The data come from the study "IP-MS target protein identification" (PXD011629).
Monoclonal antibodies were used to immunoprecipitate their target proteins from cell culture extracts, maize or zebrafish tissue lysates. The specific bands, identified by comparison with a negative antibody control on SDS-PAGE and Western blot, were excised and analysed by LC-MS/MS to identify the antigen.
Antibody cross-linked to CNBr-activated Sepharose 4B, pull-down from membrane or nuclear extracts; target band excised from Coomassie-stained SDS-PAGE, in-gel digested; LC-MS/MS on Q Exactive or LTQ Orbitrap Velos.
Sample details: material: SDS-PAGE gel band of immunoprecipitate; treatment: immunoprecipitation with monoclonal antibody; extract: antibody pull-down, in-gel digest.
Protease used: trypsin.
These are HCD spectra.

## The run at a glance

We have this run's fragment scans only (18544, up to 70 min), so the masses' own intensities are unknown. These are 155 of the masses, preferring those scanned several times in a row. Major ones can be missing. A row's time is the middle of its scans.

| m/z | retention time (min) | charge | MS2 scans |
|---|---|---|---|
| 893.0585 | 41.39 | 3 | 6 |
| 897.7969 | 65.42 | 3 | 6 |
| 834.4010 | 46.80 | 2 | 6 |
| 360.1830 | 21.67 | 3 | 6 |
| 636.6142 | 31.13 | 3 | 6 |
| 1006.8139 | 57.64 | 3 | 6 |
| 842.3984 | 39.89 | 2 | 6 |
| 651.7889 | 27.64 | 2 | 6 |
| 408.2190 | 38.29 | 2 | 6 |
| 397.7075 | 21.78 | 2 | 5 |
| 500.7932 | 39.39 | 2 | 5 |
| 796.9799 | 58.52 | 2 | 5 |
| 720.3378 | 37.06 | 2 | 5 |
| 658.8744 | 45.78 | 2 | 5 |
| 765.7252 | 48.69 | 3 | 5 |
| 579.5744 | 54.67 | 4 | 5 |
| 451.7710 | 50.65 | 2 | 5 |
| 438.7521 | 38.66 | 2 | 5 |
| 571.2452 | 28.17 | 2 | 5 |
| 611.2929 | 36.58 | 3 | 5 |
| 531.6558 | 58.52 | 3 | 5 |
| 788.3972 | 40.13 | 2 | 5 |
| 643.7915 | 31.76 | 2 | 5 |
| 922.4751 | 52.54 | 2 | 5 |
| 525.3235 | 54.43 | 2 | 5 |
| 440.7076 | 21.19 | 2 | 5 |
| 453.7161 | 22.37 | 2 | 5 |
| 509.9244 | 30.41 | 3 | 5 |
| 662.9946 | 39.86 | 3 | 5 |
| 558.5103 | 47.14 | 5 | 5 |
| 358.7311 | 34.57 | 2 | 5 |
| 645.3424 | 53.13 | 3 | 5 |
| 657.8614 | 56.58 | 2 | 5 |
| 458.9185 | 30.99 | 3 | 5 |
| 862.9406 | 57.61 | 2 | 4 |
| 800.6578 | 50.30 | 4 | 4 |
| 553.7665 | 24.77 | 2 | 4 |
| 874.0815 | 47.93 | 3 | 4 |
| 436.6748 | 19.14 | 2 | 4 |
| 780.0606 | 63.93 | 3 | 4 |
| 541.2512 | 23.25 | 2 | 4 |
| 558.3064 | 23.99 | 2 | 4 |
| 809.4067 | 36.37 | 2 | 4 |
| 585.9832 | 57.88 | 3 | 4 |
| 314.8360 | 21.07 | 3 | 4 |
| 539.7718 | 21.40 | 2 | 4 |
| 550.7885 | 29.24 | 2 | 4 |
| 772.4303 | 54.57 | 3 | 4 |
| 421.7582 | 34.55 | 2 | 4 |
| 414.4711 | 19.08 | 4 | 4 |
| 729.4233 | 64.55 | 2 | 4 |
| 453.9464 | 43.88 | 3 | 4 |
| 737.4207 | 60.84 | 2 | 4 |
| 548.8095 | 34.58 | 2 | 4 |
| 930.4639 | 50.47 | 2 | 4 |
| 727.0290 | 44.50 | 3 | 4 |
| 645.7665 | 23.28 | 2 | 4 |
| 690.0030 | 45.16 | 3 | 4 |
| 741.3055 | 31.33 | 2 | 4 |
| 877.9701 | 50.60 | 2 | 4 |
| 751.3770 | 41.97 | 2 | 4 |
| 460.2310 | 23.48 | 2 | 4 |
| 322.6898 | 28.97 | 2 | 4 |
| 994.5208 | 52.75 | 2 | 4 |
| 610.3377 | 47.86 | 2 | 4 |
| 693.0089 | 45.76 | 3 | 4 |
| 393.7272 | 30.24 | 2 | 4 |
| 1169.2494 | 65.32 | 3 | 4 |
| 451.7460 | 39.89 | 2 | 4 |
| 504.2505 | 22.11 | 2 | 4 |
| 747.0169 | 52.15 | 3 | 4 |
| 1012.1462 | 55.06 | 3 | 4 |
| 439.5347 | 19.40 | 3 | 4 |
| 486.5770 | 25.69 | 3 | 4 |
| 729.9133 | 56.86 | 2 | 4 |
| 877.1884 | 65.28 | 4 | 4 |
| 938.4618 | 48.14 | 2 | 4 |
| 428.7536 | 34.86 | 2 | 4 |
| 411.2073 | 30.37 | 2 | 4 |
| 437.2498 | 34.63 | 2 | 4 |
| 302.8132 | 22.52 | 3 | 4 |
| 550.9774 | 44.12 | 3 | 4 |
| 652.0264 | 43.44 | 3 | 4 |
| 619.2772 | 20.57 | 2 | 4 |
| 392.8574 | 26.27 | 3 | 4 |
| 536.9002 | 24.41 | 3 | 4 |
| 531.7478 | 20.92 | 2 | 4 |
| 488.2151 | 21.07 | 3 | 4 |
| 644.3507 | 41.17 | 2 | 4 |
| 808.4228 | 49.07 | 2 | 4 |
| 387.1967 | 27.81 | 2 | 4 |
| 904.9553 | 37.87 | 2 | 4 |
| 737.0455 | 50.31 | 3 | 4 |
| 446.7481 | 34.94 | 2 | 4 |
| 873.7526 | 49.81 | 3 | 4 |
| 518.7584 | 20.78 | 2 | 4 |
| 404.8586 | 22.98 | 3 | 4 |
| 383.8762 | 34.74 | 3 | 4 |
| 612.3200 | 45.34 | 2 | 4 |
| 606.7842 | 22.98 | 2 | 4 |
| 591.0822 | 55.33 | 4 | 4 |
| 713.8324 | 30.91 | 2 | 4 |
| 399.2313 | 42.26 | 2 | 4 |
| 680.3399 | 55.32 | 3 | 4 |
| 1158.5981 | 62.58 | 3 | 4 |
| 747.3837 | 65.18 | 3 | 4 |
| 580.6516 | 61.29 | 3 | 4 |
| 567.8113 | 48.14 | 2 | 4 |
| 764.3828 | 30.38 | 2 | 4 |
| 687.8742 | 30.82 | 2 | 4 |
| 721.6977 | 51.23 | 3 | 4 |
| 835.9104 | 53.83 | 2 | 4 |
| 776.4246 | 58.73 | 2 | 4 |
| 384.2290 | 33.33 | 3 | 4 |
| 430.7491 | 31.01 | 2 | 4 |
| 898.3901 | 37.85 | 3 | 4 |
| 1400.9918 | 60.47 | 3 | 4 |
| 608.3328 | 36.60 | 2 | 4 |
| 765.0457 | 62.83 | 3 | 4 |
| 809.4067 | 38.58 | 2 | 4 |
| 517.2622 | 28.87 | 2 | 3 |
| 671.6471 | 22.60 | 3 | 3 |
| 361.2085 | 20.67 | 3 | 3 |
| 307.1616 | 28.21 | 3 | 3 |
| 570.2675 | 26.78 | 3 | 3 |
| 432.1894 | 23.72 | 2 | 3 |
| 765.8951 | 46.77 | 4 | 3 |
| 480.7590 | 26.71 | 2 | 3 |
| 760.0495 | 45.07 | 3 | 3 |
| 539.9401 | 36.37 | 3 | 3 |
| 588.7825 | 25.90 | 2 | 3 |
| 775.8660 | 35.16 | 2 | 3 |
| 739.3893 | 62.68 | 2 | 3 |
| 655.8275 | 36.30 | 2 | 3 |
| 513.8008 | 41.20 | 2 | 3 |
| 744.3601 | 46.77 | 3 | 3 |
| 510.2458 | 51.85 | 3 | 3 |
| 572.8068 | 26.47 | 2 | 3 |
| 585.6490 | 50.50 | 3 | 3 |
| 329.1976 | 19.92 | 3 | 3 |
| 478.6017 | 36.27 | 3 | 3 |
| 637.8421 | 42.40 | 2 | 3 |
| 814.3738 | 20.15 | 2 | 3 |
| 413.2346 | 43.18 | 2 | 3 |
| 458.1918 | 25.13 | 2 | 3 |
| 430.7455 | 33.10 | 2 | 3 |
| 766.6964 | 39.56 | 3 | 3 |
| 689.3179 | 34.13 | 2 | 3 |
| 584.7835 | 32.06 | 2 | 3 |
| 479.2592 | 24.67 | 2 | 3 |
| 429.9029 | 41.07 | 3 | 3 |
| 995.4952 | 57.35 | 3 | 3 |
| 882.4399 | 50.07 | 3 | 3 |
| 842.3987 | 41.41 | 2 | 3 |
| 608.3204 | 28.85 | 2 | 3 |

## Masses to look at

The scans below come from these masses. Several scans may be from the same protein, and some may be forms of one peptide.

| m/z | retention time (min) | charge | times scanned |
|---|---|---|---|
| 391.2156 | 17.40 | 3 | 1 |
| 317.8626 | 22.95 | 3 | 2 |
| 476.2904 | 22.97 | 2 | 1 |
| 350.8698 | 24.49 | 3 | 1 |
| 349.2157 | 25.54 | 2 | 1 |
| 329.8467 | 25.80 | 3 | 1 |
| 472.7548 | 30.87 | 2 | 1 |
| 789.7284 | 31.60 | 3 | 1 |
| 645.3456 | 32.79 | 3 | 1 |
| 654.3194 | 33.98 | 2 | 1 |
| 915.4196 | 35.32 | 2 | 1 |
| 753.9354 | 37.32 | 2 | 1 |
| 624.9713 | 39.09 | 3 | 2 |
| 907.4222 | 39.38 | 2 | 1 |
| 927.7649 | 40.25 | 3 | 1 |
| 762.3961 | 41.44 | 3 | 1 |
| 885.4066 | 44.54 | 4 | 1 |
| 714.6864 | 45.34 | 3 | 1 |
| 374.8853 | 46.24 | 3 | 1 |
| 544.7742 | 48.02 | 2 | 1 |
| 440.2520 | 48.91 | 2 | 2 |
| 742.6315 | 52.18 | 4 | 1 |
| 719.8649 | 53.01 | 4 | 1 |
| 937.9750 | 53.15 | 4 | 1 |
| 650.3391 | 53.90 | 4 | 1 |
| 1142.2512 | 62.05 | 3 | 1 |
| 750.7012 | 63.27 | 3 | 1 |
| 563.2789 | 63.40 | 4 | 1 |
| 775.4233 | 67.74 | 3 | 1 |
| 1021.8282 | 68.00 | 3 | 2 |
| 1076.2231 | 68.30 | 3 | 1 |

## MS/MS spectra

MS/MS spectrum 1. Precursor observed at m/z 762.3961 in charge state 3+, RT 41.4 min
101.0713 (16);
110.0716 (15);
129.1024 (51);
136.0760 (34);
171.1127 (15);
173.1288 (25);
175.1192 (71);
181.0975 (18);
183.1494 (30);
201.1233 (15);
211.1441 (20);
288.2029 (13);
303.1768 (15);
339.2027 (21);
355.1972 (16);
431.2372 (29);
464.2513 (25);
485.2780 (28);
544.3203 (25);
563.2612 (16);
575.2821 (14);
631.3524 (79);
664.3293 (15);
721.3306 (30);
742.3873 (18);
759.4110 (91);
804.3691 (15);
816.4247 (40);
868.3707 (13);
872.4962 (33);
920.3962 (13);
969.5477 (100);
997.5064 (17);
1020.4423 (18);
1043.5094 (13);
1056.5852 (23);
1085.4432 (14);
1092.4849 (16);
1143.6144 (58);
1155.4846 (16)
What each peak is: {"y(1)": 175.1192, "y(2)": 303.1768, "y(3)": 431.2372, "y(4)": 544.3203, "y(5)": 631.3524, "y(6)": 759.4110, "y(7)": 872.4962, "y(8)": 969.5477, "y(8)++": 485.2780, "y(9)": 1056.5852, "y(10)": 1143.6144, "b(9)": 1043.5094, "y(6)-NH3": 742.3873, "SL-CO internal": 173.1288, "SL internal": 201.1233, "PLQ internal": 339.2027, "imm Q": 101.0713}
Candidates, best first:
1. LRETIDNNSVSSPLQSLQQR	99%
Source protein: Eukaryotic translation initiation factor 3 subunit E (eif3eb, F1QHS3, Danio rerio)
Another precursor seems to contribute: IPSAVGYQPTLATDM[Oxidation]GTMQER [z=3] - b(2) 211.1441, y(4) 563.2612, y(6) 721.3306, b(8) 816.4247, y(7) 868.3707, y(10) 1155.4846

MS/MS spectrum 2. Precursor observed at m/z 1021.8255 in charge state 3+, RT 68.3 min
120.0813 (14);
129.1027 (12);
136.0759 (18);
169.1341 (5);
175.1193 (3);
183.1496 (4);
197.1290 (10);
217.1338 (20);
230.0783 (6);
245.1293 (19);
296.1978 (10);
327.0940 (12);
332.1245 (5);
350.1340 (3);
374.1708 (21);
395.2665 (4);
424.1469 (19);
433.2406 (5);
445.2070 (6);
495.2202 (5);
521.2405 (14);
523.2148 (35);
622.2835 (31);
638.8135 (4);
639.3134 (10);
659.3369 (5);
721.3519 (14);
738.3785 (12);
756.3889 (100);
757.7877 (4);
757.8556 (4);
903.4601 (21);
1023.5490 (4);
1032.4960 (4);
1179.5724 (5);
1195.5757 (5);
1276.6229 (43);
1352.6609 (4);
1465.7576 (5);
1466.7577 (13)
What each peak is: -
Candidates, best first: unknown
A peptide near this m/z would explain some peaks: DNNPVVVLENELMYGVPFEFPPEAQSK [z=3] - b(2) 230.0783, y(4) 433.2406, b(6) 639.3134, y(6) 659.3369, b(7) 738.3785, y(7) 756.3889, y(8) 903.4601, y(9) 1032.4960, y(10) 1179.5724, y(11) 1276.6229

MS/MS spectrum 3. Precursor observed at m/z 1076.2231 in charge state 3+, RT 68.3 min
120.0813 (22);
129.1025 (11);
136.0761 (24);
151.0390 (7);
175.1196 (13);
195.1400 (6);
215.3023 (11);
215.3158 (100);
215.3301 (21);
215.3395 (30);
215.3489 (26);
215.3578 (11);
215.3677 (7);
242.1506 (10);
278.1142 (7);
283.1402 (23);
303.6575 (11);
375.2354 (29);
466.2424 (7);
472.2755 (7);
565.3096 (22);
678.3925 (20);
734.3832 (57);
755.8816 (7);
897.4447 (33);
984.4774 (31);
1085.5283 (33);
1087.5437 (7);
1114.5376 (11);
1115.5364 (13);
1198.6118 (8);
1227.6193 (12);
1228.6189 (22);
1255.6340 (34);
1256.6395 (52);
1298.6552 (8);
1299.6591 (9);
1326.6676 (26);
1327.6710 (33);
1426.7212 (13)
What each peak is: -
Candidates, best first: none found

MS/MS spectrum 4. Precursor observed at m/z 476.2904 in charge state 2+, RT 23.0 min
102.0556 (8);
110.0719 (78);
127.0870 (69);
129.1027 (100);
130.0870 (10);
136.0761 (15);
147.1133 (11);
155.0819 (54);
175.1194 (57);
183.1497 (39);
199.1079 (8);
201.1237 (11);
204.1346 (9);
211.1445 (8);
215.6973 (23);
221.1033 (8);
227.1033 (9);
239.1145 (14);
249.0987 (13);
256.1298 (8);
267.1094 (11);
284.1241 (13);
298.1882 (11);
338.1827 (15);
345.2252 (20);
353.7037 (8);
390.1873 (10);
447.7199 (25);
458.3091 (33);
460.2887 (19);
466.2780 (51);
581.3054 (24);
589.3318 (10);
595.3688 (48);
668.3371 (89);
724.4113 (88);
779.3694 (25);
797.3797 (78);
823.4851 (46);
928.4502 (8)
What each peak is: {"y(1)": 175.1194, "y(3)": 345.2252, "y(4)": 458.3091, "y(5)": 595.3688, "y(5)++": 298.1882, "y(6)": 724.4113, "y(7)": 823.4851, "y(6)-H2O++": 353.7037, "b(2)-NH3": 211.1445, "imm E": 102.0556, "imm H": 110.0719}
Candidates, best first:
1. KVEHLAVR	99%
Source protein: E3 SUMO-protein ligase RanBP2 (RANBP2, P49792, Homo sapiens) (or a close relative)

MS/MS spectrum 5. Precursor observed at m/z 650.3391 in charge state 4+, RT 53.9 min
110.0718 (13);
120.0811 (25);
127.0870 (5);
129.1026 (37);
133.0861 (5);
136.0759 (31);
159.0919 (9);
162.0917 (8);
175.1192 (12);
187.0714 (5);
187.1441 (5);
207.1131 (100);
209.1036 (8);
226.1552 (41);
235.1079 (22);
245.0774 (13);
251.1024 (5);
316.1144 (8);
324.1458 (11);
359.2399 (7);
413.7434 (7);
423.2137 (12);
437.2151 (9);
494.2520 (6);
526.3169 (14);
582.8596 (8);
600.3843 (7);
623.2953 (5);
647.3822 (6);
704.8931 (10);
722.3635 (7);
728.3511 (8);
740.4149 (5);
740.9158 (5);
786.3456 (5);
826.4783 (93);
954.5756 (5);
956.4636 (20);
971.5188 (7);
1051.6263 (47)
What each peak is: {"y(1)": 175.1192, "y(3)": 359.2399, "y(5)": 600.3843, "y(7)": 826.4783, "y(7)++": 413.7434, "y(8)": 954.5756, "y(9)": 1051.6263, "y(9)++": 526.3169, "y(10)++": 582.8596, "y(11)++": 647.3822, "y(12)++": 704.8931, "y(13)++": 740.4149, "y(17)++": 971.5188, "b(2)": 235.1079, "b(6)": 728.3511, "b(8)": 956.4636, "a(2)": 207.1131, "AD internal": 187.0714, "HA internal": 209.1036, "PK internal": 226.1552, "DE internal": 245.0774, "ADE internal": 316.1144, "WH internal": 324.1458, "VWH internal": 423.2137, "HALD internal": 437.2151, "VWHA internal": 494.2520, "imm H": 110.0718, "imm F": 120.0811, "imm Y": 136.0759, "imm W": 159.0919, "y(13)++ isotope": 740.9158}
Candidates, best first:
1. SFVWHALDYADELPKPEQLAIR	99%
Source protein: E3 SUMO-protein ligase RanBP2 (RANBP2, P49792, Homo sapiens)

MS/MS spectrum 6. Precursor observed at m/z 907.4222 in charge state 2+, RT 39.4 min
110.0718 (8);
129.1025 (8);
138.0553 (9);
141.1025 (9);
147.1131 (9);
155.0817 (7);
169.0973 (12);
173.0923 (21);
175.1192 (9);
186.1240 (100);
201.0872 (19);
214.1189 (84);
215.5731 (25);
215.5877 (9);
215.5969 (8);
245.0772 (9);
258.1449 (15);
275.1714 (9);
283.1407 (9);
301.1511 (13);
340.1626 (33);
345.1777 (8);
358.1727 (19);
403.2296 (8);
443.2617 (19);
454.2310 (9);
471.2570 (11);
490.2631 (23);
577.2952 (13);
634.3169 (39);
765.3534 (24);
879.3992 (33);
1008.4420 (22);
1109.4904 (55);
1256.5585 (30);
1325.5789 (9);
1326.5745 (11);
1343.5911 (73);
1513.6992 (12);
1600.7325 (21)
What each peak is: {"y(1)": 147.1131, "y(2)": 275.1714, "y(3)": 403.2296, "y(4)": 490.2631, "y(5)": 577.2952, "y(6)": 634.3169, "y(7)": 765.3534, "y(8)": 879.3992, "y(9)": 1008.4420, "y(10)": 1109.4904, "y(11)": 1256.5585, "y(12)": 1343.5911, "y(14)": 1513.6992, "y(15)": 1600.7325, "b(2)": 214.1189, "b(3)": 301.1511, "b(4)": 358.1727, "b(5)": 471.2570, "y(1)-H2O": 129.1025, "y(2)-NH3": 258.1449, "y(12)-H2O": 1325.5789, "y(12)-NH3": 1326.5745, "b(3)-H2O": 283.1407, "b(4)-H2O": 340.1626, "b(5)-NH3": 454.2310, "a(2)": 186.1240, "a(5)": 443.2617, "SGIS internal": 345.1777}
Candidates, best first:
1. NVSGISFTENMGSSQQK	99%
Source protein: E3 SUMO-protein ligase RanBP2 (RANBP2, P49792, Homo sapiens)

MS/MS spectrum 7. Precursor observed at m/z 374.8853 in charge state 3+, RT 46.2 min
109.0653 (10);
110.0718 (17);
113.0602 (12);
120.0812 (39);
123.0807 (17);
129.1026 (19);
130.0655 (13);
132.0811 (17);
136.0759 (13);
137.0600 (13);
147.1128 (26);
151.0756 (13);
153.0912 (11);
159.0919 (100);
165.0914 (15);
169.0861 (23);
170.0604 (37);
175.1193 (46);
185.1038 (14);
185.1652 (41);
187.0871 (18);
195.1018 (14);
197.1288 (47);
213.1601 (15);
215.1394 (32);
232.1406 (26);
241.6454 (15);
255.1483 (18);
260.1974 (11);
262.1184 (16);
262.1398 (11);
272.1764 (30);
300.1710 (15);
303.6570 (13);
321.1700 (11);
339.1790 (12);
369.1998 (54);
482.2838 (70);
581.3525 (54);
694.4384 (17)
What each peak is: {"y(1)": 175.1193, "y(2)": 232.1406, "y(3)": 369.1998, "y(3)++": 185.1038, "y(4)": 482.2838, "y(4)++": 241.6454, "y(5)": 581.3525, "y(6)": 694.4384, "a(2)": 215.1394, "LV-CO internal": 185.1652, "LV internal": 213.1601, "LW-CO internal": 272.1764, "LW internal": 300.1710, "imm H": 110.0718, "imm W": 159.0919}
Candidates, best first:
1. ELWLVIHGR	99%
Source protein: Cytochrome b5 type B (CYB5B, O43169, Homo sapiens)

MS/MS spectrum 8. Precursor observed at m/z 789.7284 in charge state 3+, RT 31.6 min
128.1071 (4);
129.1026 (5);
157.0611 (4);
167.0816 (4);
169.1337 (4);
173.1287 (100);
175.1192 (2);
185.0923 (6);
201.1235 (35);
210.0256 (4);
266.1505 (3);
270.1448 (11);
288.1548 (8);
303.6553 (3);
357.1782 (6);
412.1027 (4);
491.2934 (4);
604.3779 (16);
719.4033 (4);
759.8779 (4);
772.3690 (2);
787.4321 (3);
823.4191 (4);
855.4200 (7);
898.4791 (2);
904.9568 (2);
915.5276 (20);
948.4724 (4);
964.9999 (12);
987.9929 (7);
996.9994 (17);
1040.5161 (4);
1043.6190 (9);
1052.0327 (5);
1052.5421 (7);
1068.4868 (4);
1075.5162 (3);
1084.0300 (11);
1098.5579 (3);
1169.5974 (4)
What each peak is: {"y(4)": 491.2934, "y(5)": 604.3779, "y(6)": 719.4033, "y(8)": 915.5276, "y(9)": 1043.6190, "y(15)++": 855.4200, "y(16)++": 904.9568, "y(17)++": 948.4724, "y(18)++": 996.9994, "y(19)++": 1040.5161, "y(20)++": 1084.0300, "b(2)": 201.1235, "b(3)": 288.1548, "y(1)-H2O": 129.1026, "y(13)-NH3++": 759.8779, "y(15)-CH4SO++": 823.4191, "y(18)-CH4SO++": 964.9999, "y(18)-H2O++": 987.9929, "y(20)-CH4SO++": 1052.0327, "y(20)-NH3++": 1075.5162, "b(3)-H2O": 270.1448, "b(4)-H2O": 357.1782, "a(2)": 173.1287, "SP-H2O internal": 167.0816, "SP internal": 185.0923, "y(20)-CH4SO++ isotope": 1052.5421}
Candidates, best first:
1. SISSPSVSSETM[Oxidation]DKPVDLSTRK	99%
Source protein: E3 SUMO-protein ligase RanBP2 (RANBP2, P49792, Homo sapiens)

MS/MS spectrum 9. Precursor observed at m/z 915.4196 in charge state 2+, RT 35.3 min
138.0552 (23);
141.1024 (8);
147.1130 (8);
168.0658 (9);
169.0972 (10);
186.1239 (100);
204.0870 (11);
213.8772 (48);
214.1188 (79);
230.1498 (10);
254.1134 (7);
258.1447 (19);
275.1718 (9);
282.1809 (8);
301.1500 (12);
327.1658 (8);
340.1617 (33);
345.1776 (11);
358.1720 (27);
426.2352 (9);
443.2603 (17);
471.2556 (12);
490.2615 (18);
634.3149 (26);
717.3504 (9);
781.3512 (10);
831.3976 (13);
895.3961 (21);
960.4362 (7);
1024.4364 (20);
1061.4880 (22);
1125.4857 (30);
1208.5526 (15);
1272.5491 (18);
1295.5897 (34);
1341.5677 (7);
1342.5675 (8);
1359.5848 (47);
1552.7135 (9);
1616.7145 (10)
Relative to scan 6, this peptide measures about 15.99 Da heavier. Shared peaks include that scan's b(2), b(3), b(4), b(5), y(1), y(2), y(4) and y(6). Shifted by that mass: that scan's y(7) to 781.3512, y(8) to 895.3961, y(9) to 1024.4364, y(10) to 1125.4857, y(11) to 1272.5491.
What each peak is: {"y(1)": 147.1130, "y(2)": 275.1718, "y(4)": 490.2615, "y(6)": 634.3149, "y(7)": 781.3512, "y(8)": 895.3961, "y(9)": 1024.4364, "y(10)": 1125.4857, "y(11)": 1272.5491, "y(12)": 1359.5848, "y(15)": 1616.7145, "b(2)": 214.1188, "b(3)": 301.1500, "b(4)": 358.1720, "b(5)": 471.2556, "y(2)-NH3": 258.1447, "y(7)-CH4SO": 717.3504, "y(8)-CH4SO": 831.3976, "y(9)-CH4SO": 960.4362, "y(10)-CH4SO": 1061.4880, "y(11)-CH4SO": 1208.5526, "y(12)-CH4SO": 1295.5897, "y(12)-H2O": 1341.5677, "y(12)-NH3": 1342.5675, "y(15)-CH4SO": 1552.7135, "b(4)-H2O": 340.1617, "a(2)": 186.1239, "a(5)": 443.2603, "SGIS internal": 345.1776}
Candidates, best first:
1. NVSGISFTENM[Oxidation]GSSQQK	99%
Source protein: E3 SUMO-protein ligase RanBP2 (RANBP2, P49792, Homo sapiens)

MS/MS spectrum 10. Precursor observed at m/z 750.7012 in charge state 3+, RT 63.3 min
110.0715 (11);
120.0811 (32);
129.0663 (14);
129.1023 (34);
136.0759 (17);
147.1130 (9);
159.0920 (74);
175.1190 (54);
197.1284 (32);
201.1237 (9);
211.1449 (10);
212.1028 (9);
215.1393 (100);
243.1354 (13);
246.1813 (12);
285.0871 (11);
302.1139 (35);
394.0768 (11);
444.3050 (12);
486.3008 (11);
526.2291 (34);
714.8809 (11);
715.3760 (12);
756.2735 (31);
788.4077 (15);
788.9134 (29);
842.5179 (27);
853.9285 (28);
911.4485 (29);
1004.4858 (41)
What each peak is: {"y(1)": 175.1190, "y(3)": 444.3050, "y(12)++": 714.8809, "y(13)++": 788.4077, "y(14)++": 853.9285, "y(15)++": 911.4485, "y(16)++": 1004.4858, "b(2)": 243.1354, "b(4)-H2O": 526.2291, "a(2)": 215.1393, "WD internal": 302.1139, "imm H": 110.0715, "imm F": 120.0811, "imm W": 159.0920, "y(12)++ isotope": 715.3760}
Candidates, best first:
1. EIWDMFGVFFANHPDLRR	90%
Source protein: NADH dehydrogenase [ubiquinone] iron-sulfur protein 3, mitochondrial (NDUFS3, O75489, Homo sapiens)

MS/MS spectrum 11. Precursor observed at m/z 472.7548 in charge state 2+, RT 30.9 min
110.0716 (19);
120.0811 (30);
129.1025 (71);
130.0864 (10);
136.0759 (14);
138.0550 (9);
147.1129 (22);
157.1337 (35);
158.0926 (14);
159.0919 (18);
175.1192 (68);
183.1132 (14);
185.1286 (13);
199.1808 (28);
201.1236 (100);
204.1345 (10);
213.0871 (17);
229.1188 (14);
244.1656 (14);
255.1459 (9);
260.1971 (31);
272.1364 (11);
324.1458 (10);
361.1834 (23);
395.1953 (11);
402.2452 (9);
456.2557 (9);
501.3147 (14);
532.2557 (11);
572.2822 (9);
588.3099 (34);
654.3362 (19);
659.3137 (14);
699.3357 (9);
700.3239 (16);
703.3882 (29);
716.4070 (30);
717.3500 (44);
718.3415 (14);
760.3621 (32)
What each peak is: {"y(1)": 147.1129, "y(3)": 395.1953, "y(4)": 532.2557, "y(5)": 718.3415, "y(1)-H2O": 129.1025, "y(1)-NH3": 130.0864, "y(5)-CH4SO": 654.3362, "y(5)-H2O": 700.3239, "a(2)": 199.1808, "imm H": 110.0716, "imm W": 159.0919}
Candidates, best first:
1. ILWHTM[Oxidation]K	98%
Source protein: E3 SUMO-protein ligase RanBP2 (RANBP2, P49792, Homo sapiens)

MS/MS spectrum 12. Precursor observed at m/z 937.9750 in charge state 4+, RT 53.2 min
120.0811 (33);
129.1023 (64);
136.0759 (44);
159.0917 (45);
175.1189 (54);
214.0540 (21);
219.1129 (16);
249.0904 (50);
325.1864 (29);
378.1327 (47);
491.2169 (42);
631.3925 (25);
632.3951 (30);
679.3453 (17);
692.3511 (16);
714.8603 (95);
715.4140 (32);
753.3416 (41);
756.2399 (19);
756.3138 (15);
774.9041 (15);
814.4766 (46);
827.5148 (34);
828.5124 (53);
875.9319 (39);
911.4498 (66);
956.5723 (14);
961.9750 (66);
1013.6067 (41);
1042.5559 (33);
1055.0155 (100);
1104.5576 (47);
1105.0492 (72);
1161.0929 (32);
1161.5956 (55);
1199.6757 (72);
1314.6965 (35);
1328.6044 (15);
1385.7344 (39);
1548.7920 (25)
What each peak is: {"y(1)": 175.1189, "y(6)": 715.4140, "y(7)": 814.4766, "y(9)": 1013.6067, "y(11)": 1199.6757, "y(12)": 1314.6965, "y(13)": 1385.7344, "y(14)": 1548.7920, "y(14)++": 774.9041, "y(16)++": 875.9319, "y(17)++": 911.4498, "y(18)++": 961.9750, "y(19)++": 1055.0155, "y(20)++": 1104.5576, "y(21)++": 1161.0929, "b(2)": 249.0904, "b(3)": 378.1327, "b(4)": 491.2169, "b(9)": 1042.5559, "b(12)++": 679.3453, "b(13)++": 714.8603, "PLN internal": 325.1864, "imm Y": 136.0759, "imm W": 159.0917, "y(21)++ isotope": 1161.5956}
Candidates, best first:
1. TM[Oxidation]ELKPLNVSNNALVWTASDYADGEAKVEQLAVR	99%
Source protein: E3 SUMO-protein ligase RanBP2 (RANBP2, P49792, Homo sapiens)

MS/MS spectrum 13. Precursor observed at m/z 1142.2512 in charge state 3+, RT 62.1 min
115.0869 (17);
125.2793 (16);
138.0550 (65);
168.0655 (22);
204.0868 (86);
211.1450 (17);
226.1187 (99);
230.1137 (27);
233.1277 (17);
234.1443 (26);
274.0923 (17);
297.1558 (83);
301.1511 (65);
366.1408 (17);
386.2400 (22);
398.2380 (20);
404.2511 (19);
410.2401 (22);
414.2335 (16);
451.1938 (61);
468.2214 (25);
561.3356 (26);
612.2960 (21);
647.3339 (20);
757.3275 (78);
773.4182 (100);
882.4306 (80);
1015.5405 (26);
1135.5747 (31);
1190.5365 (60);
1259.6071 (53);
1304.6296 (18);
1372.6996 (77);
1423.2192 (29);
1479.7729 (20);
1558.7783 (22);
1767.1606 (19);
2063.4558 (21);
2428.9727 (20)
What each peak is: {"y(5)": 561.3356, "y(7)": 773.4182, "y(9)": 1015.5405, "y(11)": 1259.6071, "y(12)": 1372.6996, "y(13)": 1558.7783, "b(5)": 468.2214, "b(5)-NH3": 451.1938, "b(25)-H2O++": 1423.2192, "PQA internal": 297.1558, "PQAI internal": 410.2401, "QAIT internal": 414.2335}
Candidates, best first:
1. GNPQAITPEPFHHVVLQWLDEELPDLSVSR isolated at M+1	60%
2. none of these	40%
Source protein: Methionine--tRNA ligase, mitochondrial (MARS2, Q96GW9, Homo sapiens), if the peptide is right

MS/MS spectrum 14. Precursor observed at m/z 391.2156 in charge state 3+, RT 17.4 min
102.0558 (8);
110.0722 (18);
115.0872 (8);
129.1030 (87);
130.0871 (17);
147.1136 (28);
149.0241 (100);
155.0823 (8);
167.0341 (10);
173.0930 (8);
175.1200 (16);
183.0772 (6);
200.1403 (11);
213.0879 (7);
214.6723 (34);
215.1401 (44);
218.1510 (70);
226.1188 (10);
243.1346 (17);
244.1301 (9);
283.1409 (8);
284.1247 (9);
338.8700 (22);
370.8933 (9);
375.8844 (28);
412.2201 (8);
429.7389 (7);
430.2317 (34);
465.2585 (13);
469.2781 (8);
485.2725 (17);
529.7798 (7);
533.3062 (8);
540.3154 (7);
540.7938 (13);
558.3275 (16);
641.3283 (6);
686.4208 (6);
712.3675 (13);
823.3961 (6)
What each peak is: {"y(1)": 147.1136, "y(2)": 218.1510, "y(4)": 430.2317, "y(5)": 558.3275, "y(6)": 686.4208, "y(8)++": 429.7389, "y(9)++": 465.2585, "y(10)++": 529.7798, "b(2)": 243.1346, "y(1)-H2O": 129.1030, "y(1)-NH3": 130.0871, "y(2)-H2O": 200.1403, "y(4)-H2O": 412.2201, "y(5)-H2O": 540.3154, "a(2)": 215.1401, "PDA internal": 284.1247, "DKKP internal": 469.2781, "imm E": 102.0558}
Candidates, best first:
1. LEAGDKKPDAK	99%
Source protein: NADH dehydrogenase [ubiquinone] iron-sulfur protein 3, mitochondrial (NDUFS3, O75489, Homo sapiens)

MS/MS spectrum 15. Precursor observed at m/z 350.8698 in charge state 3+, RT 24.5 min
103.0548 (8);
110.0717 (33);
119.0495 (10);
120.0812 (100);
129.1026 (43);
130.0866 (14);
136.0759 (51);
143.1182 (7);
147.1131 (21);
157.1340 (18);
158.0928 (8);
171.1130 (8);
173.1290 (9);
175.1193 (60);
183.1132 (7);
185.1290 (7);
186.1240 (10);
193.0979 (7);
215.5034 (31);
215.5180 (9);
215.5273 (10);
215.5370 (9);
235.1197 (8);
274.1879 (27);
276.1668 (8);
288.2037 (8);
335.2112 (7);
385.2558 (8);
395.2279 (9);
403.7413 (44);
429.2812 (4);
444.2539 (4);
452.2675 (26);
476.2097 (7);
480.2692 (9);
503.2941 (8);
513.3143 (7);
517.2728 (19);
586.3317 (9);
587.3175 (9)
What each peak is: {"y(1)": 175.1193, "y(2)": 288.2037, "y(3)": 385.2558, "y(4)": 513.3143, "y(5)++": 335.2112, "y(6)++": 403.7413, "y(7)++": 452.2675, "y(1)-NH3": 158.0928, "y(6)-NH3++": 395.2279, "PH internal": 235.1197, "imm H": 110.0717, "imm F": 120.0812}
Candidates, best first:
1. FPHRQPLR	99%
Source protein: Large ribosomal subunit protein mL38 (MRPL38, Q96DV4, Homo sapiens)

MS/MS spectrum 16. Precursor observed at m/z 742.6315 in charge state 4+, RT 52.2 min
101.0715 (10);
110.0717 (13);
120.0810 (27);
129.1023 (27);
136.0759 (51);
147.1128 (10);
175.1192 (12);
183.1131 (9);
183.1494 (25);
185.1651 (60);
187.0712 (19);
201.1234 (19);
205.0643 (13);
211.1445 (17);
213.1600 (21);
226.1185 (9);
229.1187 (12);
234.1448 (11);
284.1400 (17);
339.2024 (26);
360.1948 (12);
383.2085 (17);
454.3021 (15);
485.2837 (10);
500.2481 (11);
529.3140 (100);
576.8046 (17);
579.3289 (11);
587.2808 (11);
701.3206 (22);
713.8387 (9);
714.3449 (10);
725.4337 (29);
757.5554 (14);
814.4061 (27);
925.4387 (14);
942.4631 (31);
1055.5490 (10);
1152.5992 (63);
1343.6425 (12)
What each peak is: {"y(1)": 147.1128, "y(2)": 234.1448, "y(4)": 500.2481, "y(5)": 587.2808, "y(6)": 701.3206, "y(7)": 814.4061, "y(8)": 942.4631, "y(9)": 1055.5490, "y(10)": 1152.5992, "y(10)++": 576.8046, "b(2)": 213.1600, "b(3)": 360.1948, "y(1)-H2O": 129.1023, "y(8)-NH3": 925.4387, "a(2)": 185.1651, "IP-CO internal": 183.1494, "DA internal": 187.0712, "LD-CO internal": 201.1234, "M[Oxidation]G internal": 205.0643, "IP internal": 211.1445, "PQ internal": 226.1185, "LD internal": 229.1187, "PLQ internal": 339.2024, "imm Q": 101.0715, "imm H": 110.0717, "imm Y": 136.0759}
Candidates, best first:
1. LVM[Oxidation]GGPQQLYHLDAYIPLQINSHESK	90%
Source protein: PIH1 domain-containing protein 1 (PIH1D1, Q9NWS0, Homo sapiens)

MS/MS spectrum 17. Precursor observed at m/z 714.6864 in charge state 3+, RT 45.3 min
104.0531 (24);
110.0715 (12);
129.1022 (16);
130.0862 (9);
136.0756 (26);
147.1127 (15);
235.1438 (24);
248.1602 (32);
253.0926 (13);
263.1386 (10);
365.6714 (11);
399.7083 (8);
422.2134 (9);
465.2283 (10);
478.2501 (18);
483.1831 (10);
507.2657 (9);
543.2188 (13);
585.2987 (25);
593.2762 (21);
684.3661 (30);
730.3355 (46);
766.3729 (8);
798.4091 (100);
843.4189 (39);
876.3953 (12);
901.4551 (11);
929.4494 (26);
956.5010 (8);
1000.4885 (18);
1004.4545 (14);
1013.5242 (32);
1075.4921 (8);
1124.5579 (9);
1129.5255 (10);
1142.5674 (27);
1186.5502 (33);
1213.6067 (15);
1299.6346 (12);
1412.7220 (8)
What each peak is: {"y(1)": 147.1127, "y(2)": 248.1602, "y(4)": 478.2501, "y(5)": 593.2762, "y(6)": 730.3355, "y(6)++": 365.6714, "y(7)": 843.4189, "y(7)++": 422.2134, "y(8)": 956.5010, "y(9)": 1013.5242, "y(9)++": 507.2657, "y(10)": 1142.5674, "y(11)": 1213.6067, "b(5)": 585.2987, "b(6)": 684.3661, "b(7)": 798.4091, "b(7)++": 399.7083, "b(8)": 929.4494, "b(8)++": 465.2283, "b(9)": 1000.4885, "b(10)": 1129.5255, "b(11)": 1186.5502, "b(12)": 1299.6346, "b(13)": 1412.7220, "y(1)-H2O": 129.1022, "y(1)-NH3": 130.0862, "y(10)-H2O": 1124.5579, "a(8)": 901.4551, "HD internal": 253.0926, "HDTE internal": 483.1831, "imm M": 104.0531, "imm H": 110.0715}
Candidates, best first:
1. ERVEAVNMAEGIIHDTETK	99%
Source protein: Stress-70 protein, mitochondrial (HSPA9, P38646, Homo sapiens)

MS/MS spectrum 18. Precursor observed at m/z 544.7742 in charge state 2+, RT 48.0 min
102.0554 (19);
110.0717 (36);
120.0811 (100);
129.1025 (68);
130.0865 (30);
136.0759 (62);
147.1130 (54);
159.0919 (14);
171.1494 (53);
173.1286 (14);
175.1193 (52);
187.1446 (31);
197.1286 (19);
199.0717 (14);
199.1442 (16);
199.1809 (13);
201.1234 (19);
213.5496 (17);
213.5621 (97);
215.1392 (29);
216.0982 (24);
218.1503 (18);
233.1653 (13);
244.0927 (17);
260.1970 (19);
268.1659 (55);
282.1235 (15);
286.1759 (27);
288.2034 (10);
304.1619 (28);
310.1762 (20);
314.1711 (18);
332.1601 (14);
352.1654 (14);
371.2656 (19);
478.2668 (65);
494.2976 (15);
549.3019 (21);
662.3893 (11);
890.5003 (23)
What each peak is: {"y(1)": 147.1130, "y(2)": 310.1762, "y(4)": 494.2976, "b(2)": 244.0927, "y(1)-H2O": 129.1025, "y(1)-NH3": 130.0865, "a(2)": 216.0982, "GFF internal": 352.1654, "imm E": 102.0554, "imm F": 120.0811, "imm Y": 136.0759}
Candidates, best first:
1. NEGFFALYK	99%
Source protein: Kidney mitochondrial carrier protein 1 (SLC25A30, Q5SVS4, Homo sapiens)

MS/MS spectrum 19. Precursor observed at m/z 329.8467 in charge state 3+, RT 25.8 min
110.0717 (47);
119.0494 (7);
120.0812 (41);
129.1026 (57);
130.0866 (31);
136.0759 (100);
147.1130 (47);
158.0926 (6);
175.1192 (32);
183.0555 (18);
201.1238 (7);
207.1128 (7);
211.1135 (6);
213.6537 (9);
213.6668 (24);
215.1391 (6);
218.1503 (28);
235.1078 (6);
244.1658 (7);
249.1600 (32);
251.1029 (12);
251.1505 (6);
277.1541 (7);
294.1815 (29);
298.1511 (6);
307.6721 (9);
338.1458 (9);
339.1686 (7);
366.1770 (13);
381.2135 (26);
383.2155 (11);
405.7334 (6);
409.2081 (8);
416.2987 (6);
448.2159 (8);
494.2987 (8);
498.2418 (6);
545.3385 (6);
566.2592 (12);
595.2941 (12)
What each peak is: {"y(1)": 147.1130, "y(2)": 294.1815, "y(3)": 409.2081, "y(1)-H2O": 129.1026, "y(1)-NH3": 130.0866, "y(2)-NH3": 277.1541, "b(6)-NH3++": 339.1686, "AEH internal": 338.1458, "HLD internal": 366.1770, "imm H": 110.0717, "imm F": 120.0812}
Candidates, best first:
1. KAEHLDFK	90%
Source protein: E3 SUMO-protein ligase RanBP2 (RANBP2, P49792, Homo sapiens)

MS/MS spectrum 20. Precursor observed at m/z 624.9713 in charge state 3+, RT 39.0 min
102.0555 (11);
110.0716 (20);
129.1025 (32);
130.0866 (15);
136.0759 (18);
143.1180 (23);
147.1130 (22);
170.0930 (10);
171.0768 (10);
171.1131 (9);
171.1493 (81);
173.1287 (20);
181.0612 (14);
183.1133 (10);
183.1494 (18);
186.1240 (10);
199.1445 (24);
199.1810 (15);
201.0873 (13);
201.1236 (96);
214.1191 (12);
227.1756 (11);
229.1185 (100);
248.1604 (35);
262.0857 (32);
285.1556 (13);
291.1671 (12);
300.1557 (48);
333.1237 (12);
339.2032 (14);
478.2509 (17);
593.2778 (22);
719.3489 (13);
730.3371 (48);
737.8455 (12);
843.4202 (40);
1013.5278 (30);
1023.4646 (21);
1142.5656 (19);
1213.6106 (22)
Against scan 17, this peptide measures about 269.15 Da lighter. Shared peaks include that scan's y(2), y(4), y(5), y(6), y(7), y(9), y(10) and y(11).
What each peak is: {"y(1)": 147.1130, "y(2)": 248.1604, "y(4)": 478.2509, "y(5)": 593.2778, "y(6)": 730.3371, "y(7)": 843.4202, "y(9)": 1013.5278, "y(10)": 1142.5656, "y(11)": 1213.6106, "y(13)++": 737.8455, "b(2)": 229.1185, "b(3)": 300.1557, "y(1)-H2O": 129.1025, "y(1)-NH3": 130.0866, "a(2)": 201.1236, "AV-CO internal": 143.1180, "AV internal": 171.1131, "VN-CO internal": 186.1240, "II-CO internal": 199.1810, "EA internal": 201.0873, "VN internal": 214.1191, "II internal": 227.1756, "NM[Oxidation] internal": 262.0857, "AVN internal": 285.1556, "NM[Oxidation]A internal": 333.1237, "imm E": 102.0555, "imm H": 110.0716}
Candidates, best first:
1. VEAVNM[Oxidation]AEGIIHDTETK	99%
Source protein: Stress-70 protein, mitochondrial (HSPA9, P38646, Homo sapiens)

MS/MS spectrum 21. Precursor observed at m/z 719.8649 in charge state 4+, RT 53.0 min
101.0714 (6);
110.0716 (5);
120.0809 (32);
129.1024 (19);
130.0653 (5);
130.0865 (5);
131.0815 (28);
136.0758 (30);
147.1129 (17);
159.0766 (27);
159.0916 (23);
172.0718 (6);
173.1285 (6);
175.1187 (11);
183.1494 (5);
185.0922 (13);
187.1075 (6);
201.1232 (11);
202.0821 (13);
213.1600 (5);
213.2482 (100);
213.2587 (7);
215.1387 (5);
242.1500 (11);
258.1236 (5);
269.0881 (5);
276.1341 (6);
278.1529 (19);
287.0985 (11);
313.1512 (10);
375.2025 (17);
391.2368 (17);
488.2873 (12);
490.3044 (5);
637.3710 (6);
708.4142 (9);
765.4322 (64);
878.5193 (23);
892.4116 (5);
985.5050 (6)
What each peak is: {"y(1)": 147.1129, "y(2)": 278.1529, "y(3)": 391.2368, "y(4)": 490.3044, "y(5)": 637.3710, "y(6)": 708.4142, "y(7)": 765.4322, "y(8)": 878.5193, "b(2)": 159.0766, "b(17)++": 892.4116, "y(1)-H2O": 129.1024, "y(1)-NH3": 130.0865, "a(2)": 131.0815, "NG internal": 172.0718, "SP internal": 185.0922, "SN internal": 202.0821, "VL internal": 213.1600, "QI internal": 242.1500, "AW internal": 258.1236, "GAF internal": 276.1341, "NGD internal": 287.0985, "PSQ internal": 313.1512, "GAFV internal": 375.2025, "imm Q": 101.0714, "imm H": 110.0716, "imm F": 120.0809, "imm Y": 136.0758, "imm W": 159.0916}
Candidates, best first:
1. ASNGDAWVEAHGKLYSPSQIGAFVLMK	90%
Source protein: Stress-70 protein, mitochondrial (HSPA9, P38646, Homo sapiens)

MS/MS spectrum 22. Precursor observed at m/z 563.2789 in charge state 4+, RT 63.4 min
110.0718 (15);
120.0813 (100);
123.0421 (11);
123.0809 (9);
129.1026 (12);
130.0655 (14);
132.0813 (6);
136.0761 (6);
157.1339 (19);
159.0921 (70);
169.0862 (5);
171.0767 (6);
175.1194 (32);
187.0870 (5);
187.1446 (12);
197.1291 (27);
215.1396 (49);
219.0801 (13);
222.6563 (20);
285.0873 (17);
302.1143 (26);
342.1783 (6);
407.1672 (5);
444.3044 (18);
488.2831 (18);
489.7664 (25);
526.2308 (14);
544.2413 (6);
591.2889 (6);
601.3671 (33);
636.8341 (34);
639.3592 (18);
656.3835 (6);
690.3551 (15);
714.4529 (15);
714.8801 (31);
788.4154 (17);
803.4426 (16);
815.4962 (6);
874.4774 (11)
The same neutral mass as scan 10, in a different charge state and at about the same time. Recurring here: that scan's y(1), y(3), y(12)++ and y(13)++.
What each peak is: {"y(1)": 175.1194, "y(3)": 444.3044, "y(3)++": 222.6563, "y(5)": 656.3835, "y(8)++": 489.7664, "y(10)++": 636.8341, "y(12)++": 714.8801, "y(13)++": 788.4154, "b(4)": 544.2413, "y(5)-NH3": 639.3592, "b(4)-H2O": 526.2308, "a(2)": 215.1396, "WD internal": 302.1143, "imm H": 110.0718, "imm F": 120.0813, "imm W": 159.0921}
Candidates, best first:
1. EIWDMFGVFFANHPDLRR	90%
Source protein: NADH dehydrogenase [ubiquinone] iron-sulfur protein 3, mitochondrial (NDUFS3, O75489, Homo sapiens)
Another precursor seems to contribute: AIGPHDVLATLLNNLK [z=3] - y(4) 488.2831, b(6) 591.2889, y(5) 601.3671, b(7) 690.3551, y(6) 714.4529, b(8) 803.4426, y(7) 815.4962, b(9) 874.4774

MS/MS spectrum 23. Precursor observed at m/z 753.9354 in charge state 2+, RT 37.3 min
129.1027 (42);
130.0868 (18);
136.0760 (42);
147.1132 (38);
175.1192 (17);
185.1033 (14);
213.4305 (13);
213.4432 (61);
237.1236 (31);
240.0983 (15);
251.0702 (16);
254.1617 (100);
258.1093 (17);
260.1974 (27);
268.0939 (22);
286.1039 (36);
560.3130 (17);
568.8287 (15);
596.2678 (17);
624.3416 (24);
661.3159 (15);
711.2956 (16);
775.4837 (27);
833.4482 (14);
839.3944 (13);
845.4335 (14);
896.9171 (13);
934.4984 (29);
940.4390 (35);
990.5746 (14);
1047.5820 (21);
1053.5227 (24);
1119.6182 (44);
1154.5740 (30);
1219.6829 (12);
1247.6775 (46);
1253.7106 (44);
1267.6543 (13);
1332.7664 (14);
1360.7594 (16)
What each peak is: -
Candidates, best first: unassigned

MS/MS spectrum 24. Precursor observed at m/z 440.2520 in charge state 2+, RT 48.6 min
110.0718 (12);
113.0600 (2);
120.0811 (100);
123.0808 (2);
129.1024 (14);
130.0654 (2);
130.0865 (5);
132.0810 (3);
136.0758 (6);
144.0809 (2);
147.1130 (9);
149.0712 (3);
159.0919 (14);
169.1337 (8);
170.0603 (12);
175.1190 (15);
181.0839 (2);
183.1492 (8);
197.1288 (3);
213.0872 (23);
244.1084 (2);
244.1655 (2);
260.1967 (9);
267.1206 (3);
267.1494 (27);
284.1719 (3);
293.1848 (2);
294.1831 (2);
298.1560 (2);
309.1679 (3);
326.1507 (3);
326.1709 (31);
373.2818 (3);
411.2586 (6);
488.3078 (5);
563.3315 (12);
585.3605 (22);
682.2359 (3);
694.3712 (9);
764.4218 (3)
What each peak is: {"y(1)": 147.1130, "y(2)": 260.1967, "y(3)": 373.2818, "y(4)": 488.3078, "y(5)": 585.3605, "y(5)++": 293.1848, "y(1)-H2O": 129.1024, "y(1)-NH3": 130.0865, "a(2)": 267.1494, "PD internal": 213.0872, "PDI internal": 326.1709, "imm F": 120.0811}
Candidates, best first:
1. FFPDIIK	45%
2. FFPDLLK	45%
The I/L forms fit the peaks equally well.
Source protein: T cell receptor gamma constant 2 (TRGC2, P03986, Homo sapiens) (or a close relative)

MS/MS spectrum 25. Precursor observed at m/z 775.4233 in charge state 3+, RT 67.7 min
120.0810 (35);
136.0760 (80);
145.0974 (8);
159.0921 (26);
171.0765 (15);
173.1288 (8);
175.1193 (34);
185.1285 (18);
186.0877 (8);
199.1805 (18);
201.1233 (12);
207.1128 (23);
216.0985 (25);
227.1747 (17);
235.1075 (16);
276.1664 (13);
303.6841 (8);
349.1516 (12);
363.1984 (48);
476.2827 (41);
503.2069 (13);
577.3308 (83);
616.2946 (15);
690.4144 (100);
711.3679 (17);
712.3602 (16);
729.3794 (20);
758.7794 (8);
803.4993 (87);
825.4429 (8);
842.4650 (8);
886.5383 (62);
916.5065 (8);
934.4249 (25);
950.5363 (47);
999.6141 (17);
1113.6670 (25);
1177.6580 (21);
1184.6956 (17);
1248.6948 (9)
What each peak is: {"y(1)": 175.1193, "y(2)": 276.1664, "y(3)": 363.1984, "y(4)": 476.2827, "y(5)": 577.3308, "y(6)": 690.4144, "y(7)": 803.4993, "y(8)": 950.5363, "y(10)": 1177.6580, "y(11)": 1248.6948, "b(5)": 503.2069, "b(6)": 616.2946, "b(7)": 729.3794, "b(8)": 842.4650, "y(8)-CH4SO": 886.5383, "y(9)-CH4SO": 999.6141, "y(10)-CH4SO": 1113.6670, "y(11)-CH4SO": 1184.6956, "b(7)-H2O": 711.3679, "b(8)-NH3": 825.4429, "a(2)": 145.0974, "LS-CO internal": 173.1288, "LA internal": 185.1285, "AN internal": 186.0877, "LL-CO internal": 199.1805, "LS internal": 201.1233, "AY-CO internal": 207.1128, "TN internal": 216.0985, "LL internal": 227.1747, "AY internal": 235.1075, "YAN internal": 349.1516, "imm Y": 136.0760}
Candidates, best first:
1. ATNTDLLLAYANLM[Oxidation]LLTLSTR	99%
Source protein: E3 SUMO-protein ligase RanBP2 (RANBP2, P49792, Homo sapiens) (or a close relative)

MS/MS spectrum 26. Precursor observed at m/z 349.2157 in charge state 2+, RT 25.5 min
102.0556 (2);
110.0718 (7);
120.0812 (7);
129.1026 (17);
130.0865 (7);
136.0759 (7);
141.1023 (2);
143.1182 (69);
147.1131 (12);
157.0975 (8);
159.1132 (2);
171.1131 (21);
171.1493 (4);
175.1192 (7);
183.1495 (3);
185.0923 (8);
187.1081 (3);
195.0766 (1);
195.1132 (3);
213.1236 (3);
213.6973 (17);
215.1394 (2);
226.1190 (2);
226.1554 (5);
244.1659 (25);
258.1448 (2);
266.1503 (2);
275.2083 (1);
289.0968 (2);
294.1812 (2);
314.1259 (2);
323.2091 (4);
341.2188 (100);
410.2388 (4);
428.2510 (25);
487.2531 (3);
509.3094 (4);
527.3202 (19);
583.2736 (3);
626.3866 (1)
What each peak is: {"y(1)": 147.1131, "y(2)": 244.1659, "y(3)": 341.2188, "y(4)": 428.2510, "y(5)": 527.3202, "y(6)": 626.3866, "b(2)": 171.1131, "y(1)-H2O": 129.1026, "y(1)-NH3": 130.0865, "y(2)-H2O": 226.1554, "y(3)-H2O": 323.2091, "y(4)-H2O": 410.2388, "y(5)-H2O": 509.3094, "a(2)": 143.1182, "SP-CO internal": 157.0975, "VS-CO internal": 159.1132, "SP internal": 185.0923, "VS internal": 187.1081, "PP internal": 195.1132}
Candidates, best first:
1. AVVSPPK	99%
Source protein: E3 SUMO-protein ligase RanBP2 (RANBP2, P49792, Homo sapiens) (or a close relative)

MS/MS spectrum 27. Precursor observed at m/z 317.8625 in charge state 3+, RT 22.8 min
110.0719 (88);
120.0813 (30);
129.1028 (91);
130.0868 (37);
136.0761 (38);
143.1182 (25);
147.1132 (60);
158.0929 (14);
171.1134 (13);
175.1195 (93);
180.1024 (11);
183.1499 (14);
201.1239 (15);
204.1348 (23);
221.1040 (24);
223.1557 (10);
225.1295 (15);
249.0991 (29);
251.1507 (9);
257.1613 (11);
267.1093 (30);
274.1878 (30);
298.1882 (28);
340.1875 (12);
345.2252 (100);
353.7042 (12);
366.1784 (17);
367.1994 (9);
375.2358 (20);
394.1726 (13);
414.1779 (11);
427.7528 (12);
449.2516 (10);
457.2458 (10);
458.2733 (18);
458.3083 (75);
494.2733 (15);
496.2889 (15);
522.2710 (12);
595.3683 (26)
The same neutral mass as scan 4, at another charge and at about the same time. Shared peaks include that scan's y(1), y(3), y(4), y(5) and y(5)++.
What each peak is: {"y(1)": 175.1195, "y(2)": 274.1878, "y(3)": 345.2252, "y(4)": 458.3083, "y(5)": 595.3683, "y(5)++": 298.1882, "b(4)": 494.2733, "y(1)-NH3": 158.0929, "y(2)-NH3": 257.1613, "y(6)-H2O++": 353.7042, "b(3)-NH3": 340.1875, "AV-CO internal": 143.1182, "AV internal": 171.1134, "HL-CO internal": 223.1557, "EH-H2O internal": 249.0991, "HL internal": 251.1507, "EH internal": 267.1093, "VEH internal": 366.1784, "imm H": 110.0719}
Candidates, best first:
1. KVEHLAVR	99%
Source protein: E3 SUMO-protein ligase RanBP2 (RANBP2, P49792, Homo sapiens) (or a close relative)

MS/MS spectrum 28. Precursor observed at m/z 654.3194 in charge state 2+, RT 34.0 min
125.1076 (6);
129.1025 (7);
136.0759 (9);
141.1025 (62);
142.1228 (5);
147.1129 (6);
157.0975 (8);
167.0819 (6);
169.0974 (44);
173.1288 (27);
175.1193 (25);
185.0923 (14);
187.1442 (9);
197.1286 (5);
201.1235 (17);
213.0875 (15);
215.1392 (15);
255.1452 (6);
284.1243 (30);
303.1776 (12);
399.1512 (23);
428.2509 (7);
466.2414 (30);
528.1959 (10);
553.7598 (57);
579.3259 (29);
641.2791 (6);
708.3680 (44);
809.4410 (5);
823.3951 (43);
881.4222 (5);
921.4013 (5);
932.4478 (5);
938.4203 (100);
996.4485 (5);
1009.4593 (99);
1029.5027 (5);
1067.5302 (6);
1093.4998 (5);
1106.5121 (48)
What each peak is: {"y(1)": 147.1129, "y(7)": 881.4222, "y(8)": 996.4485, "y(9)": 1093.4998, "b(2)": 215.1392, "y(1)-H2O": 129.1025, "y(8)-CH4SO": 932.4478, "y(9)-CH4SO": 1029.5027, "b(2)-H2O": 197.1286, "a(2)": 187.1442}
Candidates, best first:
1. ITPDMTLQNM[Oxidation]K	50%
2. ITPDM[Oxidation]TLQNMK	40%
These differ only in where the modification sits.
Source protein: E3 SUMO-protein ligase RanBP2 (RANBP2, P49792, Homo sapiens)
Another precursor seems to contribute: LSPADDELYQR [z=2] - y(1) 175.1193, b(2) 201.1235, y(2) 303.1776, y(3) 466.2414, y(4) 579.3259, y(5) 708.3680, y(6) 823.3951, y(7) 938.4203, y(8) 1009.4593, y(9) 1106.5121

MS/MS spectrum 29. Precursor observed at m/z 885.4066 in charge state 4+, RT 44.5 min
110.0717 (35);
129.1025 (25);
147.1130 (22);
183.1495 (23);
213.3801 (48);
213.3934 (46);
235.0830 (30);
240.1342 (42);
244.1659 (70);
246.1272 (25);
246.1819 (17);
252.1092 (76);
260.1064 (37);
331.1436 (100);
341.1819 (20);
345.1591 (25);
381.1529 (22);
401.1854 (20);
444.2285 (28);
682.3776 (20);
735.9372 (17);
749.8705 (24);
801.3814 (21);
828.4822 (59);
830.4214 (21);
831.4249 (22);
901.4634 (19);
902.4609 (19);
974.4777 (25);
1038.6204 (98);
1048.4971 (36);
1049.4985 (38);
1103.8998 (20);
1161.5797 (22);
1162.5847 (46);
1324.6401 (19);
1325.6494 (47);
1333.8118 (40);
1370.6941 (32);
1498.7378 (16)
What each peak is: {"y(1)": 147.1130, "y(2)": 246.1819, "y(7)": 828.4822, "y(9)": 1038.6204, "y(12)": 1333.8118, "b(2)": 252.1092, "b(3)": 381.1529, "b(21)+++": 735.9372, "y(1)-H2O": 129.1025, "b(2)-NH3": 235.0830, "PDK internal": 341.1819, "PDKIEV internal": 682.3776, "imm H": 110.0717}
Candidates, best first:
1. NHETDGGSAHGDDDDDGPHFEPVVPLPDKIEVK	60%
2. none of these	40%
Source protein: E3 SUMO-protein ligase RanBP2 (RANBP2, P49792, Homo sapiens), if the peptide is right
Another precursor seems to contribute: VC[Carbamidomethyl]ALYIM[Oxidation]AGTVDDVPK [z=2] - y(2) 244.1659, b(2) 260.1064, b(3) 331.1436, b(4) 444.2285, y(8) 830.4214, y(9) 901.4634, y(10) 1048.4971, y(11) 1161.5797, y(12) 1324.6401

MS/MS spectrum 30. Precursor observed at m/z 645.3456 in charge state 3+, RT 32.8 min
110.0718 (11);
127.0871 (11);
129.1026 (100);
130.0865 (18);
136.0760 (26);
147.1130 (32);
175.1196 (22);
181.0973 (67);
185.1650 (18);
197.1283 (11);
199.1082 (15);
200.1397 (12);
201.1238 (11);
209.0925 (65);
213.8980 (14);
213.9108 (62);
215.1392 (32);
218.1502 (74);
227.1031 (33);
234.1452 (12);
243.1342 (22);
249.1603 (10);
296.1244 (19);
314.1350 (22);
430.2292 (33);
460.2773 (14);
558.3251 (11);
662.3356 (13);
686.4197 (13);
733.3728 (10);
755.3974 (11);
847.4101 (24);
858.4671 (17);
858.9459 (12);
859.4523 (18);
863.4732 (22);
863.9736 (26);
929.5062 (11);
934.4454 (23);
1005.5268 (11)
Compared with scan 14, this peptide measures about 762.39 Da heavier. Recurring here: that scan's y(1), y(2), y(4), y(5) and y(6). Shifted by that mass: that scan's b(2) to 1005.5268 (b(9) here).
What each peak is: {"y(1)": 147.1130, "y(2)": 218.1502, "y(4)": 430.2292, "y(5)": 558.3251, "y(6)": 686.4197, "y(8)": 858.4671, "y(9)": 929.5062, "y(16)++": 863.4732, "b(2)": 209.0925, "b(9)": 1005.5268, "b(16)++": 858.9459, "y(1)-H2O": 129.1026, "y(1)-NH3": 130.0865, "y(2)-H2O": 200.1397, "y(2)-NH3": 201.1238, "b(8)-NH3": 859.4523, "a(2)": 181.0973, "PE-CO internal": 199.1082, "LE-CO internal": 215.1392, "PE internal": 227.1031, "LE internal": 243.1342, "PES-H2O internal": 296.1244, "PES internal": 314.1350, "y(16)++ isotope": 863.9736}
Candidates, best first:
1. [Gln->pyro-Glu]-QPPESLKLEAGDKKPDAK	90%
Source protein: NADH dehydrogenase [ubiquinone] iron-sulfur protein 3, mitochondrial (NDUFS3, O75489, Homo sapiens)

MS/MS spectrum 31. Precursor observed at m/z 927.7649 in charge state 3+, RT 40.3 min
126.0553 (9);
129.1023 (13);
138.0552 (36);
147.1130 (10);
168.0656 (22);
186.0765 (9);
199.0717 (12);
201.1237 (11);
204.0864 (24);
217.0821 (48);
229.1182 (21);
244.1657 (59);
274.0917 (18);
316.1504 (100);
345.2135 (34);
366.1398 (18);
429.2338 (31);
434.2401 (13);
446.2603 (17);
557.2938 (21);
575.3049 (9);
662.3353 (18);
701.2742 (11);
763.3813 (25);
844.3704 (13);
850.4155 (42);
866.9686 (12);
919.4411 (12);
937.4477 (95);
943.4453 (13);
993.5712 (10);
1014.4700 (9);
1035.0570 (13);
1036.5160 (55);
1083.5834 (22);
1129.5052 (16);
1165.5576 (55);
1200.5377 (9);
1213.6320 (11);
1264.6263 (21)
What each peak is: {"y(1)": 147.1130, "y(2)": 244.1657, "y(3)": 345.2135, "y(4)": 446.2603, "y(5)": 575.3049, "y(6)": 662.3353, "y(7)": 763.3813, "y(8)": 850.4155, "y(9)": 937.4477, "y(10)": 1036.5160, "y(11)": 1165.5576, "y(12)": 1264.6263, "b(2)": 217.0821, "b(3)": 316.1504, "b(4)": 429.2338, "b(5)": 557.2938, "b(8)": 844.3704, "b(9)": 943.4453, "b(10)": 1014.4700, "b(11)": 1129.5052, "b(12)": 1200.5377, "y(1)-H2O": 129.1023, "y(9)-H2O": 919.4411, "b(2)-H2O": 199.0717, "EV-CO internal": 201.1237, "EV internal": 229.1182}
Candidates, best first:
1. TDVIQGDDVADATSEVEVSSTSETTPK	99%
Source protein: E3 SUMO-protein ligase RanBP2 (RANBP2, P49792, Homo sapiens)

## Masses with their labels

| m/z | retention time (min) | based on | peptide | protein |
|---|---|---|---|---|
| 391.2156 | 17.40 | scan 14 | LEAGDKKPDAK | NDUFS3 |
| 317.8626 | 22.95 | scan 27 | KVEHLAVR | RANBP2 (or a close relative) |
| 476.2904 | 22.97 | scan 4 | KVEHLAVR | RANBP2 (or a close relative) |
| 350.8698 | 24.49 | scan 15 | FPHRQPLR | MRPL38 |
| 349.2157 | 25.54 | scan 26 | AVVSPPK | RANBP2 (or a close relative) |
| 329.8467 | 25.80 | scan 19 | KAEHLDFK | RANBP2 |
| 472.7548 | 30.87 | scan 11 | ILWHTM[Oxidation]K | RANBP2 |
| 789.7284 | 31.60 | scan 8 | SISSPSVSSETM[Oxidation]DKPVDLSTRK | RANBP2 |
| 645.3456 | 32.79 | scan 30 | [Gln->pyro-Glu]-QPPESLKLEAGDKKPDAK | NDUFS3 |
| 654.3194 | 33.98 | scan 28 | ITPDMTLQNM[Oxidation]K (site uncertain) | RANBP2 |
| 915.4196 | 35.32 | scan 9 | NVSGISFTENM[Oxidation]GSSQQK | RANBP2 |
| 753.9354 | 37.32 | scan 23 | unassigned | - |
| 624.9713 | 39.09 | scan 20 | VEAVNM[Oxidation]AEGIIHDTETK | HSPA9 |
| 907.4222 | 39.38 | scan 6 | NVSGISFTENMGSSQQK | RANBP2 |
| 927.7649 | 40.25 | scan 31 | TDVIQGDDVADATSEVEVSSTSETTPK | RANBP2 |
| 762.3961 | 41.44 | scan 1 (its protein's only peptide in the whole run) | LRETIDNNSVSSPLQSLQQR | eif3eb (rests on one peptide) |
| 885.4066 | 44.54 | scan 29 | NHETDGGSAHGDDDDDGPHFEPVVPLPDKIEVK (uncertain) | RANBP2, if the peptide is right |
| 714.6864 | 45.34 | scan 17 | ERVEAVNMAEGIIHDTETK | HSPA9 |
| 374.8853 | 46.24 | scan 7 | ELWLVIHGR | CYB5B |
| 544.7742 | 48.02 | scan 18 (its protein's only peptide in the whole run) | NEGFFALYK | SLC25A30 (rests on one peptide) |
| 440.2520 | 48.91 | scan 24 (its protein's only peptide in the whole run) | FFPDIIK (I or L uncertain) | TRGC2 (or a close relative) (rests on one peptide) |
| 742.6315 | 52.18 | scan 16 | LVM[Oxidation]GGPQQLYHLDAYIPLQINSHESK | PIH1D1 |
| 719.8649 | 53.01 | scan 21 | ASNGDAWVEAHGKLYSPSQIGAFVLMK | HSPA9 |
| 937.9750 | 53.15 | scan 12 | TM[Oxidation]ELKPLNVSNNALVWTASDYADGEAKVEQLAVR | RANBP2 |
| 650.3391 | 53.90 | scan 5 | SFVWHALDYADELPKPEQLAIR | RANBP2 |
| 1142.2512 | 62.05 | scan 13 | GNPQAITPEPFHHVVLQWLDEELPDLSVSR isolated at M+1 (uncertain) | MARS2, if the peptide is right |
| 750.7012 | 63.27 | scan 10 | EIWDMFGVFFANHPDLRR | NDUFS3 |
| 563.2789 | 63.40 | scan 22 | EIWDMFGVFFANHPDLRR | NDUFS3 |
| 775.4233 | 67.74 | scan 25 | ATNTDLLLAYANLM[Oxidation]LLTLSTR | RANBP2 (or a close relative) |
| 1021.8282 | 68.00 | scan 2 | unassigned | - |
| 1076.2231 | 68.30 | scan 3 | unassigned | - |

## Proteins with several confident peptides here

- Scans 4, 5, 6, 8, 9, 11, 12, 19, 25, 26, 27, 28 and 31: 11 peptides of E3 SUMO-protein ligase RanBP2 (RANBP2, P49792, Homo sapiens). These scans cover residues 230-250, 1105-1121, 1263-1284, 2386-2396, 2415-2422, 2480-2513, 2802-2823, 2960-2966, 2990-3023 and 3178-3185 of its 3224 residues. 3 of the peptides could also come from a close relative. Scan 29 may belong here too.
- Scans 10, 14, 22 and 30: 3 peptides of NADH dehydrogenase [ubiquinone] iron-sulfur protein 3, mitochondrial (NDUFS3, O75489, Homo sapiens). These scans cover residues 169-186 and 247-264 of its 264 residues.
- Scans 17, 20 and 21: 3 peptides of Stress-70 protein, mitochondrial (HSPA9, P38646, Homo sapiens). These scans cover residues 147-173 and 577-595 of its 679 residues.